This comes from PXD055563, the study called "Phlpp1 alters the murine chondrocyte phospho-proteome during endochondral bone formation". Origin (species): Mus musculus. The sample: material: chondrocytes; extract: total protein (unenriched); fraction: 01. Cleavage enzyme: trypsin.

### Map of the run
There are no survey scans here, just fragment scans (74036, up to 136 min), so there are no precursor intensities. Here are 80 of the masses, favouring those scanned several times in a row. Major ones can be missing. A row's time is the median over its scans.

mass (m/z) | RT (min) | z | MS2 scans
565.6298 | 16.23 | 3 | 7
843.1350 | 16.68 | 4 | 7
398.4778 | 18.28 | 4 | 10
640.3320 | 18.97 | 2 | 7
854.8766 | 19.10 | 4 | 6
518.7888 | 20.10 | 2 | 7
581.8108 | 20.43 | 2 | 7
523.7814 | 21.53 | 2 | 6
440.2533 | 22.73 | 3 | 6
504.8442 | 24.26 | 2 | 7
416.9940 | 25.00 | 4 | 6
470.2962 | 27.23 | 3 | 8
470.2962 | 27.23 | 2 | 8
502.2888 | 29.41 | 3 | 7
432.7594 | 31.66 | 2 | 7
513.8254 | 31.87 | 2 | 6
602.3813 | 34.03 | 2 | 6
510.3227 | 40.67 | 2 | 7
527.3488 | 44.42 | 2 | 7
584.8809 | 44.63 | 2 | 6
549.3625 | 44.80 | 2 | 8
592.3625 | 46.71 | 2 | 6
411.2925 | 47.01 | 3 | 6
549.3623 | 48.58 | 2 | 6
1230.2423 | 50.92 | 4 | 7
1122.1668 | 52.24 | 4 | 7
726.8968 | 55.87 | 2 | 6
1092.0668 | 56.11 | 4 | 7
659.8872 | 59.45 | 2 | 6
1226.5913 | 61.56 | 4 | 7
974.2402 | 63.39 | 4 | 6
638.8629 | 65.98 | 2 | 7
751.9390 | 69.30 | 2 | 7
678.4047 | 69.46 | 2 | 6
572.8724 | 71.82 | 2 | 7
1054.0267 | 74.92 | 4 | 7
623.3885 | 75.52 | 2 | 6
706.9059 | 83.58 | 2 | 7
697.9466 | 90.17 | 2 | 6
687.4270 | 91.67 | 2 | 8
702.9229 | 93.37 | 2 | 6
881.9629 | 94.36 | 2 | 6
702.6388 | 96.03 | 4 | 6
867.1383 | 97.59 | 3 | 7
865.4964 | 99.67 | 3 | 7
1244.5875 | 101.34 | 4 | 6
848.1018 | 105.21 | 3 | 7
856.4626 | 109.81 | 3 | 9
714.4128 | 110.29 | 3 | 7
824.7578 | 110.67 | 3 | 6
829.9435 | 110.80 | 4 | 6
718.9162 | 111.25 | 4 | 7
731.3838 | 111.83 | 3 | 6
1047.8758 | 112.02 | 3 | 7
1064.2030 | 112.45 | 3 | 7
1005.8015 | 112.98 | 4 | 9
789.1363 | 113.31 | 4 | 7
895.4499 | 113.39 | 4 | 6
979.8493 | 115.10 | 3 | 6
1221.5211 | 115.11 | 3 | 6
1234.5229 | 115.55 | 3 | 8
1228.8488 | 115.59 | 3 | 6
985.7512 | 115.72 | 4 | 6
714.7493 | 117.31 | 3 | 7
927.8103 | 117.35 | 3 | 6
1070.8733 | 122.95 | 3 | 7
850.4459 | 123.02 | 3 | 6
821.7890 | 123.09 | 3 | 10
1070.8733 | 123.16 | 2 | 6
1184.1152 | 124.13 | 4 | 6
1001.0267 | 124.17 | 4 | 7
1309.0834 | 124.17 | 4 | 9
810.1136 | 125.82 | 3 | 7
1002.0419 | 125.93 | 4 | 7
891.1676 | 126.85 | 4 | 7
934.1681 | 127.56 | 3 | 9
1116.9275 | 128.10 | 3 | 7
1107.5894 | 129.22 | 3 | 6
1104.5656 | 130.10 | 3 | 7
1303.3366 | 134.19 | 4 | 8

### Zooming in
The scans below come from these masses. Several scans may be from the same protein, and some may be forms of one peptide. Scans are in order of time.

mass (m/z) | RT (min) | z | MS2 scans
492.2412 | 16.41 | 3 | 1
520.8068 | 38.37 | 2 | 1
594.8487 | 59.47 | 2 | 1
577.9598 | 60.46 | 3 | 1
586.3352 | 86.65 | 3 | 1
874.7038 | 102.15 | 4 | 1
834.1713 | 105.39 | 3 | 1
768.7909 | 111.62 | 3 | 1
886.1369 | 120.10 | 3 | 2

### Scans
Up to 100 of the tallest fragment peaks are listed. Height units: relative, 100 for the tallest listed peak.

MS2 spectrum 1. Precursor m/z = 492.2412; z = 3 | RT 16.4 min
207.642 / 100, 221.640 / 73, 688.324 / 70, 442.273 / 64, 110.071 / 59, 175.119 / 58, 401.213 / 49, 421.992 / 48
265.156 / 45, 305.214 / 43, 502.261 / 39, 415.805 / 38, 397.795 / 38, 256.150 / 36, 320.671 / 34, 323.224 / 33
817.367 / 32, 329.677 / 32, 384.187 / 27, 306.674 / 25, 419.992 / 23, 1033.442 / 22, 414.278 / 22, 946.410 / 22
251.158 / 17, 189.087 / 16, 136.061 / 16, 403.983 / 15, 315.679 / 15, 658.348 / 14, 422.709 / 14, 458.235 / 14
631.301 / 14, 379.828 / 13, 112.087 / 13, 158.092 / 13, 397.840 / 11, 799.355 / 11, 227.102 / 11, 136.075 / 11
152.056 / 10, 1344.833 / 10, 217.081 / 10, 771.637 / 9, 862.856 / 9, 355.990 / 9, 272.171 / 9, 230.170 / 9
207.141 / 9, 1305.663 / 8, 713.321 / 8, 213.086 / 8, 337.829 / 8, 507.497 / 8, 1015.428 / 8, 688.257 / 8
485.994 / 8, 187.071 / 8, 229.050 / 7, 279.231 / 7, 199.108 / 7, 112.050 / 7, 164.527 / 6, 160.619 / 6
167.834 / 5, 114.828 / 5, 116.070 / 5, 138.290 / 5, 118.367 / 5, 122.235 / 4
Interpretation: [+304.2071]-HSEEGETPER
Certainty: 99%
Protein: Histone-lysine N-methyltransferase 2B (Kmt2b, O08550)
What each peak is:
immonium H 110.07
immonium R-NH3 112.09
y1-NH3 158.09
y1 175.12
internal EG 187.07
internal SE-CO 189.09
internal TP 199.11
internal SE 217.08
b1++ 221.64
internal PE 227.10
b2-H2O++ 256.15
b2++ 265.16
tag ion 305.21
b3-H2O++ 320.67
b3++ 329.68
y3-NH3 384.19
y3 401.21
a1 414.28
b5++ 422.71
b1 442.27
y4 502.26
y5 631.30
b3 658.35
y6 688.32
y7-H2O 799.36
y7 817.37
y8 946.41
y9-H2O 1015.43
y9 1033.44

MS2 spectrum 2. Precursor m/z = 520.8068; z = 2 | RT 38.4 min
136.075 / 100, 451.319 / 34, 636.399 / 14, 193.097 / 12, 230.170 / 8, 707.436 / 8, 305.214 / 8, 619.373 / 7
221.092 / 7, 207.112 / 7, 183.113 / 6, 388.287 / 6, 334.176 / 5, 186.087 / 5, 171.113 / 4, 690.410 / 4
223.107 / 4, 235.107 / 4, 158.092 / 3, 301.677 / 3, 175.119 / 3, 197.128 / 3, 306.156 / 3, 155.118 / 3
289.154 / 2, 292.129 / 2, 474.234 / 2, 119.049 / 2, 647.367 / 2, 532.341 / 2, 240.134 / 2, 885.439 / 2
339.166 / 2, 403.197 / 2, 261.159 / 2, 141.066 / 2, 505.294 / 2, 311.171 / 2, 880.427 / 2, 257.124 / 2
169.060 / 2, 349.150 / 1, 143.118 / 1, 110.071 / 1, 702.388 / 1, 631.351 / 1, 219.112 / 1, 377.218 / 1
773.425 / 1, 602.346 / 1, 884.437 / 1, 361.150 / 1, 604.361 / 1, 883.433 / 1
Interpretation: LGYANAK[+304.2071]
Certainty: 85%
Alternative assignments: none of these [15%]
Protein: Eukaryotic translation initiation factor 2 subunit 3, X-linked (Eif2s3x, Q9Z0N1) (or a close relative)
What each peak is:
immonium Y 136.08
a2 143.12
internal AN-CO 158.09
b2 171.11
internal AN 186.09
internal GY-CO 193.10
internal YA-CO 207.11
internal GY 221.09
internal YA 235.11
internal ANA 257.12
internal GYA 292.13
tag ion 305.21
b3 334.18
internal YAN 349.15
y1 451.32
y3-NH3 619.37
y3 636.40
y4-NH3 690.41
y4 707.44

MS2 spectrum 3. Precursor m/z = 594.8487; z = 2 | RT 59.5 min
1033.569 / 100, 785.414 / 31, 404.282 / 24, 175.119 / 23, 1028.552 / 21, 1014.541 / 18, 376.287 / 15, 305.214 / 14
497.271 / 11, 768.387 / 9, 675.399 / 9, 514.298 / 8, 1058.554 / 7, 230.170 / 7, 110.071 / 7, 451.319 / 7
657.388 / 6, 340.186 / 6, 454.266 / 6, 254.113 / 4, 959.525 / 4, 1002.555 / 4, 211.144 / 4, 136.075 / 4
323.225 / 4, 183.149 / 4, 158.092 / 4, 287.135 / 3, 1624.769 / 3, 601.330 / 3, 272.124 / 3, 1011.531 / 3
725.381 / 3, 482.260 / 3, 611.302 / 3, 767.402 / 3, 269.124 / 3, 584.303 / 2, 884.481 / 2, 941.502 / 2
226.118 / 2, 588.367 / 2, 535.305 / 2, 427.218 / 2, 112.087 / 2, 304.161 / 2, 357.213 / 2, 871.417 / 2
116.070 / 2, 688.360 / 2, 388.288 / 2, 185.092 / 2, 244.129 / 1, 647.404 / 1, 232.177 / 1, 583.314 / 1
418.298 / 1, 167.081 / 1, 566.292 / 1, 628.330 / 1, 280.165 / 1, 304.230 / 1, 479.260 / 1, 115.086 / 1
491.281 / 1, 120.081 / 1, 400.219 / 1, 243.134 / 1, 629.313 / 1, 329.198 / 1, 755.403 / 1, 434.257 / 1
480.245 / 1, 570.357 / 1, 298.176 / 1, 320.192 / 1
Interpretation: [+304.2071]-VPSSPLER
Certainty: 99%
Protein: Condensin complex subunit 1 (Ncapd2, Q8K2Z4)
What each peak is:
immonium R-NH3 112.09
y1-NH3 158.09
y1 175.12
internal PSS-H2O 254.11
internal PSS 272.12
internal SPL-H2O 280.17
y2-NH3 287.14
internal SPL 298.18
y2 304.16
tag ion 305.21
internal PLE 340.19
a1 376.29
y3-NH3 400.22
b1 404.28
internal SPLE 427.22
internal PSSPL 482.26
y4-NH3 497.27
y4 514.30
b3-H2O 570.36
y5-H2O 583.31
y5-NH3 584.30
b3 588.37
y5 601.33
internal PSSPLE 611.30
a4 647.40
b4-H2O 657.39
b4 675.40
y6 688.36
y7-H2O 767.40
y7-NH3 768.39
y7 785.41

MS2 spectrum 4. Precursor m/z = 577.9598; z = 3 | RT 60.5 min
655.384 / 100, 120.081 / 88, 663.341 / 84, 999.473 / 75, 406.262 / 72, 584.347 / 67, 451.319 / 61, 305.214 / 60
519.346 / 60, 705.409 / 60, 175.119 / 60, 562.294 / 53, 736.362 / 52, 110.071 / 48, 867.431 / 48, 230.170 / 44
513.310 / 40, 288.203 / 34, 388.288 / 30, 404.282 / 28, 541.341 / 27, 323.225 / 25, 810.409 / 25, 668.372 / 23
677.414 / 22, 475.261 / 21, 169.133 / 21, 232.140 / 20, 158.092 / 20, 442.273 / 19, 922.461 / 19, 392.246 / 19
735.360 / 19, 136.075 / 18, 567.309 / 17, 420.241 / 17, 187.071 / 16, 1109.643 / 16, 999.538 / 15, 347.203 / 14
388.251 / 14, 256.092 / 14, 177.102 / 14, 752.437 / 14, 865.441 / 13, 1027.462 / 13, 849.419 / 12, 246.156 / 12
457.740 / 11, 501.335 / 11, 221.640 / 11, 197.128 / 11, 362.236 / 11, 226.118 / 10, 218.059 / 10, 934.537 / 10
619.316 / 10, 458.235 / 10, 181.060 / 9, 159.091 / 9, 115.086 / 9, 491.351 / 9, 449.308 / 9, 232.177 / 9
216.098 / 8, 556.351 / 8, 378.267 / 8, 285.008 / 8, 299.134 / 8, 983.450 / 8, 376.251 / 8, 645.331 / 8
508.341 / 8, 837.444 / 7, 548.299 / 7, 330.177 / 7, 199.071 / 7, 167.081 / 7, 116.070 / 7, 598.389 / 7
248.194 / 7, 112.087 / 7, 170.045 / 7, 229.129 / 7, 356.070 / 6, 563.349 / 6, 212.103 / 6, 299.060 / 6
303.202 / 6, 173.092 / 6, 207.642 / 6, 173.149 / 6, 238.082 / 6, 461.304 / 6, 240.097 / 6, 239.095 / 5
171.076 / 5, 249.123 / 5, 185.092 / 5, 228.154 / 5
Interpretation: [+304.2071]-TLGEC[+57.0215]GFTSQTAR
Certainty: 99%
Protein: Elongin-B (Elob, P62869)
What each peak is:
immonium R-NH3 112.09
immonium F 120.08
y1-NH3 158.09
y1 175.12
y2-NH3 229.13
y2 246.16
tag ion 305.21
y3-NH3 330.18
y3 347.20
a1 378.27
b1 406.26
y4-NH3 458.24
y4 475.26
a2 491.35
b2-H2O 501.34
b2 519.35
y5 562.29
y6-H2O 645.33
y6 663.34
a4 677.41
b4 705.41
y7 810.41
a5 837.44
y8-H2O 849.42
b5 865.44
y8 867.43
b6 922.46
y9 1027.46

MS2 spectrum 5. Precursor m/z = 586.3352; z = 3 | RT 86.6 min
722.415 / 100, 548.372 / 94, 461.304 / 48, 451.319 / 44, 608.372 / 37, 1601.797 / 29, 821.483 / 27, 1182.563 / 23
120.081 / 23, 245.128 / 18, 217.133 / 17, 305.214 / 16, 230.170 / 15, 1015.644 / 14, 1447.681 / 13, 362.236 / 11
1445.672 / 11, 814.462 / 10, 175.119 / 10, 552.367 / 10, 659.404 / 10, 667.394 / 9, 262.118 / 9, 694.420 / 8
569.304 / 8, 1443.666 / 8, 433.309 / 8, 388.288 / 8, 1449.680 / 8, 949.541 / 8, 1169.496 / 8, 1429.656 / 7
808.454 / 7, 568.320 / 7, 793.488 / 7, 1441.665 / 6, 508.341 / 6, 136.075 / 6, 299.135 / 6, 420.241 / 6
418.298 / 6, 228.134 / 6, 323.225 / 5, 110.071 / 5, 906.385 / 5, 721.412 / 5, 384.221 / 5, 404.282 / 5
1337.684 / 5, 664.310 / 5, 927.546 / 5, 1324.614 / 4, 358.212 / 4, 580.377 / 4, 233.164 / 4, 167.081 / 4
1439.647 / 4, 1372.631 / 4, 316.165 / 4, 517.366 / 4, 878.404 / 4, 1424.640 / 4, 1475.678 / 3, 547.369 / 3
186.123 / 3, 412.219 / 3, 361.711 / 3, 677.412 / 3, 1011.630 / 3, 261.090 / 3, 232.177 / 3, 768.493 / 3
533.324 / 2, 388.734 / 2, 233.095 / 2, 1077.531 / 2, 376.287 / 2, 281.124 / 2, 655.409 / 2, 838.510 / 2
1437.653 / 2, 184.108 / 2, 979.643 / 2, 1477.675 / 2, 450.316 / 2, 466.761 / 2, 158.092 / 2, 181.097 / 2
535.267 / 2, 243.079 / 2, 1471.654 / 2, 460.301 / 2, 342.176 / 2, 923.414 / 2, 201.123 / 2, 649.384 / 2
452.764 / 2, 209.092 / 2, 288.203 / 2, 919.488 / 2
Interpretation: [+304.2071]-GVFNVQMEPK[+304.2071]
Certainty: 99%
Protein: Eukaryotic translation initiation factor 2 subunit 1 (Eif2s1, Q6ZWX6)
What each peak is:
immonium F 120.08
internal VQ 228.13
internal ME-CO 233.10
internal ME-H2O 243.08
internal ME 261.09
internal FN 262.12
tag ion 305.21
internal NVQ 342.18
b1 362.24
a2 433.31
y1 451.32
b2 461.30
y2 548.37
a3 580.38
b3 608.37
y3-H2O 659.40
y3 677.41
a4 694.42
b4 722.42
a5 793.49
y4 808.45
b5 821.48
y5-NH3 919.49
b6 949.54

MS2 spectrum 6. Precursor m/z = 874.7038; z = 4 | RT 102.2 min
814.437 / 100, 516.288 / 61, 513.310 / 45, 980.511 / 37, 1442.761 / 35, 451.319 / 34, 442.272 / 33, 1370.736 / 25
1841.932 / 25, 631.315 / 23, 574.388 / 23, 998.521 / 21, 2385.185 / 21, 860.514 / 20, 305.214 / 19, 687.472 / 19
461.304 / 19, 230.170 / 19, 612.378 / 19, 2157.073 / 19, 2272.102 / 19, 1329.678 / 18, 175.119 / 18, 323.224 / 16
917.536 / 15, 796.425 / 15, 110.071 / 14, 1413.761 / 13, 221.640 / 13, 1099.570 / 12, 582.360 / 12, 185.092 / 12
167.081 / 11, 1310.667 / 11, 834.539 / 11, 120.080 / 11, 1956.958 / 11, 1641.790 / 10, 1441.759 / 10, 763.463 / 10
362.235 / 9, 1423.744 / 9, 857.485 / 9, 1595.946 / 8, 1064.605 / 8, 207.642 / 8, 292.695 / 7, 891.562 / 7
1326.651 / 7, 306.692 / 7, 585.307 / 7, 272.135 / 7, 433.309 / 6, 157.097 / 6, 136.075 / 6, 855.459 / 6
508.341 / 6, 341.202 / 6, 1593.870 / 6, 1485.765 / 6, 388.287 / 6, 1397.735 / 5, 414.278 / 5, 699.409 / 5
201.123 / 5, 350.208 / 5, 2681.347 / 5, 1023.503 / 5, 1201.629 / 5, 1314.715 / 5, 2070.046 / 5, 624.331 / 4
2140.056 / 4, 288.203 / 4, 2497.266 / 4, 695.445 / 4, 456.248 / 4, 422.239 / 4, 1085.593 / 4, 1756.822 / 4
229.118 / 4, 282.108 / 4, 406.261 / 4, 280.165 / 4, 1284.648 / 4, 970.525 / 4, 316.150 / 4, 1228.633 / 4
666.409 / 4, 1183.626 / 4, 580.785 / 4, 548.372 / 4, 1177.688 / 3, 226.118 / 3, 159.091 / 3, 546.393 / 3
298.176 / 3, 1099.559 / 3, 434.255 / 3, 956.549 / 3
Interpretation: [+304.2071]-HAVSDPSILDSLDLNEDEREVLIN[+0.9840]NINR
Certainty: 98%
Protein: Eukaryotic translation initiation factor 2 subunit 1 (Eif2s1, Q6ZWX6)
What each peak is:
immonium H 110.07
internal PS-CO 157.10
internal PS-H2O 167.08
y1 175.12
internal PS 185.09
internal SI 201.12
b1++ 221.64
internal LD 229.12
y2-NH3 272.14
internal PSI-H2O 280.17
internal PSI 298.18
tag ion 305.21
b3++ 306.69
internal LDS 316.15
b4-H2O++ 341.20
b4++ 350.21
a1 414.28
b1 442.27
b6++ 456.25
b2 513.31
y4 516.29
b3 612.38
y5 631.32
b4 699.41
b5-H2O 796.43
b5 814.44
y7 857.49
y8 956.55
a7 970.53
b7-H2O 980.51
b7 998.52
y9 1085.59
y22-NH3++ 1284.65
y11 1370.74
y12 1485.77
y15 1841.93
y16 1956.96
y17 2070.05
y18-NH3 2140.06
y18 2157.07
y19 2272.10
y20 2385.19

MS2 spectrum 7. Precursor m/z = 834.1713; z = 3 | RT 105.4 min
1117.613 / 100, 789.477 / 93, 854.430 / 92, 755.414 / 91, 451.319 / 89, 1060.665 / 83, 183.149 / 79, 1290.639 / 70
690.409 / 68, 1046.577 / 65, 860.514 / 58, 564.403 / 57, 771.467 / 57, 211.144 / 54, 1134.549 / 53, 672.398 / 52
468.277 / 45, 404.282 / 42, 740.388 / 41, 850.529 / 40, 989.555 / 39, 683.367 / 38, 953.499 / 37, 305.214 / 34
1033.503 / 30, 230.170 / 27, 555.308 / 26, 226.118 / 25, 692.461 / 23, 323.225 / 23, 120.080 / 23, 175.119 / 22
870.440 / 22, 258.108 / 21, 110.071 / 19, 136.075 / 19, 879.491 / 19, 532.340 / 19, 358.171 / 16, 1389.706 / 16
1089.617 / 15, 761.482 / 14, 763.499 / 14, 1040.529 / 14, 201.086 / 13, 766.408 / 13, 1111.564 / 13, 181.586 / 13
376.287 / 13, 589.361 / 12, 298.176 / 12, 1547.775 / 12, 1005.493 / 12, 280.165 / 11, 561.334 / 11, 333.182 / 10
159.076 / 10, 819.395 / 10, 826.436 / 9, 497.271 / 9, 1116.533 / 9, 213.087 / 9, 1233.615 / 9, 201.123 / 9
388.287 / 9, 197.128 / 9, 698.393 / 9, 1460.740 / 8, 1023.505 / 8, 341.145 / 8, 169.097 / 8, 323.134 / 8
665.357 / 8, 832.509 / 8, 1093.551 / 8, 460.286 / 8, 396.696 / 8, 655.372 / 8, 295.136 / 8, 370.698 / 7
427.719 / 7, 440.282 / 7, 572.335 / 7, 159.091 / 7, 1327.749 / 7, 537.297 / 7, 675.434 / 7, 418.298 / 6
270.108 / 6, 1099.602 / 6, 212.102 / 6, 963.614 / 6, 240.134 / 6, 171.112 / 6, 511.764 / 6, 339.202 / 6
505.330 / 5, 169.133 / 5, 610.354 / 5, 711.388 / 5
Interpretation: [+304.2071]-VQGTVAEGAPIIPISAQLK[+304.2071]
Certainty: 99%
Protein: Eukaryotic translation initiation factor 2 subunit 3, X-linked (Eif2s3x, Q9Z0N1) (or a close relative)
What each peak is:
internal GT 159.08
internal AP 169.10
internal VA 171.11
internal PI-CO 183.15
internal AE 201.09
internal TV 201.12
internal PI 211.14
internal GAP 226.12
internal AEG 258.11
internal PIS-H2O 280.17
internal PIS 298.18
tag ion 305.21
internal GAPI 339.20
a1 376.29
b1 404.28
y1 451.32
internal PISAQ 497.27
b2 532.34
y2 564.40
b3-NH3 572.34
b3 589.36
internal PISAQL 610.35
b4-H2O 672.40
y3-NH3 675.43
b4 690.41
y3 692.46
a5 761.48
y4 763.50
b5-H2O 771.47
b5 789.48
y5 850.53
b6 860.51
y6 963.61
b7 989.56
b8 1046.58
y7 1060.67
a9 1089.62
b9-H2O 1099.60
b9 1117.61
b11 1327.75

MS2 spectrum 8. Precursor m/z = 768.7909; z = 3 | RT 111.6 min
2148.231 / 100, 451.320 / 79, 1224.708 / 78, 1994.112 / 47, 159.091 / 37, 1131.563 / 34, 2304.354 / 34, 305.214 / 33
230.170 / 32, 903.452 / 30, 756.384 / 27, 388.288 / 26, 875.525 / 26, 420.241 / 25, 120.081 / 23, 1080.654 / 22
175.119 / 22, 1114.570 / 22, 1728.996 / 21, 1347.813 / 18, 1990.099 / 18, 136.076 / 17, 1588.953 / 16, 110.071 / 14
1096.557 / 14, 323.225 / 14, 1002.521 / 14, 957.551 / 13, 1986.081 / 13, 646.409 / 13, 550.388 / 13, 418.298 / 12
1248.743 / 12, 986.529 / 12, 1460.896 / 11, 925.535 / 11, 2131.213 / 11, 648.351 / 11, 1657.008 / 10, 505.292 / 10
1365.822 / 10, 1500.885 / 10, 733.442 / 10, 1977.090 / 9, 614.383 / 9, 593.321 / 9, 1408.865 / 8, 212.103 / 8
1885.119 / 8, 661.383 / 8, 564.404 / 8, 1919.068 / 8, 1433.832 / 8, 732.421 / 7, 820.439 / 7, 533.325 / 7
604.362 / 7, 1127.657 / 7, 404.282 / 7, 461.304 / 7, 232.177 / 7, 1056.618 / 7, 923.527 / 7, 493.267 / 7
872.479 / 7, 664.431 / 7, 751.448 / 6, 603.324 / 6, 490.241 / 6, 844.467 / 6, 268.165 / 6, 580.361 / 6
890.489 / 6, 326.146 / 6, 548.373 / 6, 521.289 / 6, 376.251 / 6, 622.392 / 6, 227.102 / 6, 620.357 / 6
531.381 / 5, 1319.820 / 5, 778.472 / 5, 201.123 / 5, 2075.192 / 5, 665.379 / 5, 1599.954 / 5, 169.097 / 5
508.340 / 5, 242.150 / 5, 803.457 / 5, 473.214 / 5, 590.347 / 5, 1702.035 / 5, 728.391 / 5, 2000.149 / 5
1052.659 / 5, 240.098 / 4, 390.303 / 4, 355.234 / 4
Interpretation: [+304.2071]-DEVK[+304.2071]PAVIQLLWER
Certainty: 99%
Protein: Condensin complex subunit 1 (Ncapd2, Q8K2Z4)
What each peak is:
immonium W 159.09
y1 175.12
internal PAV 268.17
tag ion 305.21
internal IQL 355.23
b1 420.24
y3-NH3 473.21
y3 490.24
a2 521.29
y4 603.32
a3 620.36
internal PAVIQL 622.39
b3 648.35
y6 844.47
y7 957.55
a4 1052.66
y8 1056.62
b4 1080.65
y9 1127.66
y10 1224.71
b6 1248.74
a7 1319.82
b7 1347.81
b8 1460.90
b9 1588.95
y11 1657.01
b10 1702.04
y13 1885.12
precursor 2304.35
Likely co-fragmented peptide: [+304.2071]-NSSYFVEWIPNNVK[+304.2071], charge 3, m/z 769.09; its peaks: y1 451.32, y2 550.39, b3 593.32, y3 664.43, b4 756.38, y4 778.47, y5 875.53, b5 903.45, b6 1002.52, b7 1131.56

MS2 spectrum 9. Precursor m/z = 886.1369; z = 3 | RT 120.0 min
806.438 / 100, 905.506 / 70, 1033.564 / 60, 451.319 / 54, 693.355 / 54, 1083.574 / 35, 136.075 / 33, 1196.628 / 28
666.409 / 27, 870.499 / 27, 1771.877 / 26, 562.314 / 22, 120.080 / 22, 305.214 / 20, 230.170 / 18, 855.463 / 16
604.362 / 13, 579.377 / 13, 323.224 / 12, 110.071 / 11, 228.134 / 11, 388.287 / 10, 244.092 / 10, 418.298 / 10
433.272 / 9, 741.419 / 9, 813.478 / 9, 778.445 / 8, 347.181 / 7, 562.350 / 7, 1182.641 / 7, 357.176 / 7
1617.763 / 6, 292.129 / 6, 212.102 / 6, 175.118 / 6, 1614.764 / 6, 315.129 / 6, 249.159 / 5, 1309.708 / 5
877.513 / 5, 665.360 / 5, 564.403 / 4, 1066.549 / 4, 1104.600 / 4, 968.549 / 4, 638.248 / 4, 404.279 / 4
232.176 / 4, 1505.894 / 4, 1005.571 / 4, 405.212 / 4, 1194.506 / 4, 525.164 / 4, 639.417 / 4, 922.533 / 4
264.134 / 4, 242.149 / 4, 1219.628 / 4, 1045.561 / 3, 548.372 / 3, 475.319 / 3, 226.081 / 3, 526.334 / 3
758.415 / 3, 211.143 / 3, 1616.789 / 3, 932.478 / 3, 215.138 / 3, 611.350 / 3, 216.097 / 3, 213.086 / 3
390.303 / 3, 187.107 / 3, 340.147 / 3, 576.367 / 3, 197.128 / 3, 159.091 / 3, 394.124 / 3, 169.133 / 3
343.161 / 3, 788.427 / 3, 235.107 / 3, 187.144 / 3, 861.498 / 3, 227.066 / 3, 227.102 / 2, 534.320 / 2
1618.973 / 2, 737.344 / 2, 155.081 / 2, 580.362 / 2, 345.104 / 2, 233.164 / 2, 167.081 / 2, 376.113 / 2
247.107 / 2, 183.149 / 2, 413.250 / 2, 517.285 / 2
Interpretation: [+304.2071]-QEMLVQYLQDAYGFSQK[+304.2071]
Certainty: 99%
Protein: Condensin complex subunit 1 (Ncapd2, Q8K2Z4)
What each peak is:
immonium F 120.08
immonium Y 136.08
internal SQ 216.10
internal VQ 228.13
internal AY 235.11
internal LQ 242.15
internal QD 244.09
internal QY-CO 264.13
internal QY 292.13
tag ion 305.21
internal QDA 315.13
internal LQD 357.18
internal QYL 405.21
b1 433.27
y1 451.32
y6++ 517.29
a2 534.32
b2 562.31
y2-NH3 562.35
y2 579.38
a3 665.36
y3 666.41
b3 693.36
a4 778.45
b4-H2O 788.43
b4 806.44
y4 813.48
y5 870.50
a5 877.51
b5 905.51
a6 1005.57
b6 1033.56
y7 1104.60
b7 1196.63
y8 1219.63
b8 1309.71

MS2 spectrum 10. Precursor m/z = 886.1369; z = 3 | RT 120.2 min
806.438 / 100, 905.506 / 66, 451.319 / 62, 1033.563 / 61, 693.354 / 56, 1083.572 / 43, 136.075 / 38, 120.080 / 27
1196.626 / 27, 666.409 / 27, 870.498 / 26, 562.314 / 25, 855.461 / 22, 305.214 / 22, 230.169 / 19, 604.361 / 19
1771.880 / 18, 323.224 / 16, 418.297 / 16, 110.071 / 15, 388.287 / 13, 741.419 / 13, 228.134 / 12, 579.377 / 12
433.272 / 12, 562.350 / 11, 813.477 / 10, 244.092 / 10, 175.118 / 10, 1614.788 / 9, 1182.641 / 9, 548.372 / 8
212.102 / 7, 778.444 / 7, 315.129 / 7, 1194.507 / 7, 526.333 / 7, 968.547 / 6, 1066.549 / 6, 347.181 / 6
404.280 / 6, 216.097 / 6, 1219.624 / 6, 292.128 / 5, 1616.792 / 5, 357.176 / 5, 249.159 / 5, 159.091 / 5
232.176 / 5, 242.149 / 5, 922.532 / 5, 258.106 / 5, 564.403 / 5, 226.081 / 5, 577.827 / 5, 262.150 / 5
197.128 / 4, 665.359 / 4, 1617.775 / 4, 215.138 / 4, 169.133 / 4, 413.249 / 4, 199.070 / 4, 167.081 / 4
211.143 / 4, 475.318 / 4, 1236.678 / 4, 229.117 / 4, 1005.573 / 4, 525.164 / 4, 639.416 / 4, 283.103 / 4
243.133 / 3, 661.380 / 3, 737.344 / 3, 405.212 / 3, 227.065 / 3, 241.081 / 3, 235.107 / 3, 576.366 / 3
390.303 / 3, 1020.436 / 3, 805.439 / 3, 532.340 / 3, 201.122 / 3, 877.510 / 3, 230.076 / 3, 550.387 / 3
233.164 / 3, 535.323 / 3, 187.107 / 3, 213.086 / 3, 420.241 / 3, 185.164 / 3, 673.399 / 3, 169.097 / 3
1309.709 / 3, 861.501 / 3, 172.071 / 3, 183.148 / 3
Same precursor as scan 9 and at about the same time. The peaks in common include that scan's b7, b8, y1, y2, y3, y4, y5 and y8.
Interpretation: [+304.2071]-QEMLVQYLQDAYGFSQK[+304.2071]
Certainty: 99%
Protein: Condensin complex subunit 1 (Ncapd2, Q8K2Z4)
What each peak is:
immonium F 120.08
immonium Y 136.08
internal SQ 216.10
internal VQ 228.13
internal AY 235.11
internal LQ 242.15
internal QD 244.09
internal QY 292.13
tag ion 305.21
internal QDA 315.13
internal LQD 357.18
internal QYL 405.21
b1 433.27
y1 451.32
b2 562.31
y2-NH3 562.35
y2 579.38
a3 665.36
y3 666.41
b3 693.35
a4 778.44
b4 806.44
y4 813.48
y5 870.50
a5 877.51
b5 905.51
a6 1005.57
b6 1033.56
b7 1196.63
y8 1219.62
b8 1309.71

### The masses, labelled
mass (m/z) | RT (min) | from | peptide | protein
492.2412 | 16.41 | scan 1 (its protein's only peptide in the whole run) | [+304.2071]-HSEEGETPER | Kmt2b (rests on one peptide)
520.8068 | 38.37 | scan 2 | LGYANAK[+304.2071] | Eif2s3x (or a close relative)
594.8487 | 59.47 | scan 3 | [+304.2071]-VPSSPLER | Ncapd2
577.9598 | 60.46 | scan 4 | [+304.2071]-TLGEC[+57.0215]GFTSQTAR | Elob
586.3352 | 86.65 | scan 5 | [+304.2071]-GVFNVQMEPK[+304.2071] | Eif2s1
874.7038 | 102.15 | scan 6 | [+304.2071]-HAVSDPSILDSLDLNEDEREVLIN[+0.9840]NINR | Eif2s1
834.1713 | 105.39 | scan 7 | [+304.2071]-VQGTVAEGAPIIPISAQLK[+304.2071] | Eif2s3x (or a close relative)
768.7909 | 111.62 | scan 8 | [+304.2071]-DEVK[+304.2071]PAVIQLLWER | Ncapd2
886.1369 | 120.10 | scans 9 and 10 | [+304.2071]-QEMLVQYLQDAYGFSQK[+304.2071] | Ncapd2

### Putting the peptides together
- Scans 2 and 7: 2 peptides of Eukaryotic translation initiation factor 2 subunit 3, X-linked (Eif2s3x, Q9Z0N1). These scans cover residues 81-87 and 211-229 of its 472 residues. Each could also come from a close relative.
- Scans 3, 8, 9 and 10: 3 peptides of Condensin complex subunit 1 (Ncapd2, Q8K2Z4). These scans cover residues 607-623, 736-749 and 754-761 of its 1392 residues.
- Scans 5 and 6: 2 peptides of Eukaryotic translation initiation factor 2 subunit 1 (Eif2s1, Q6ZWX6). These scans cover residues 155-182 and 267-276 of its 315 residues.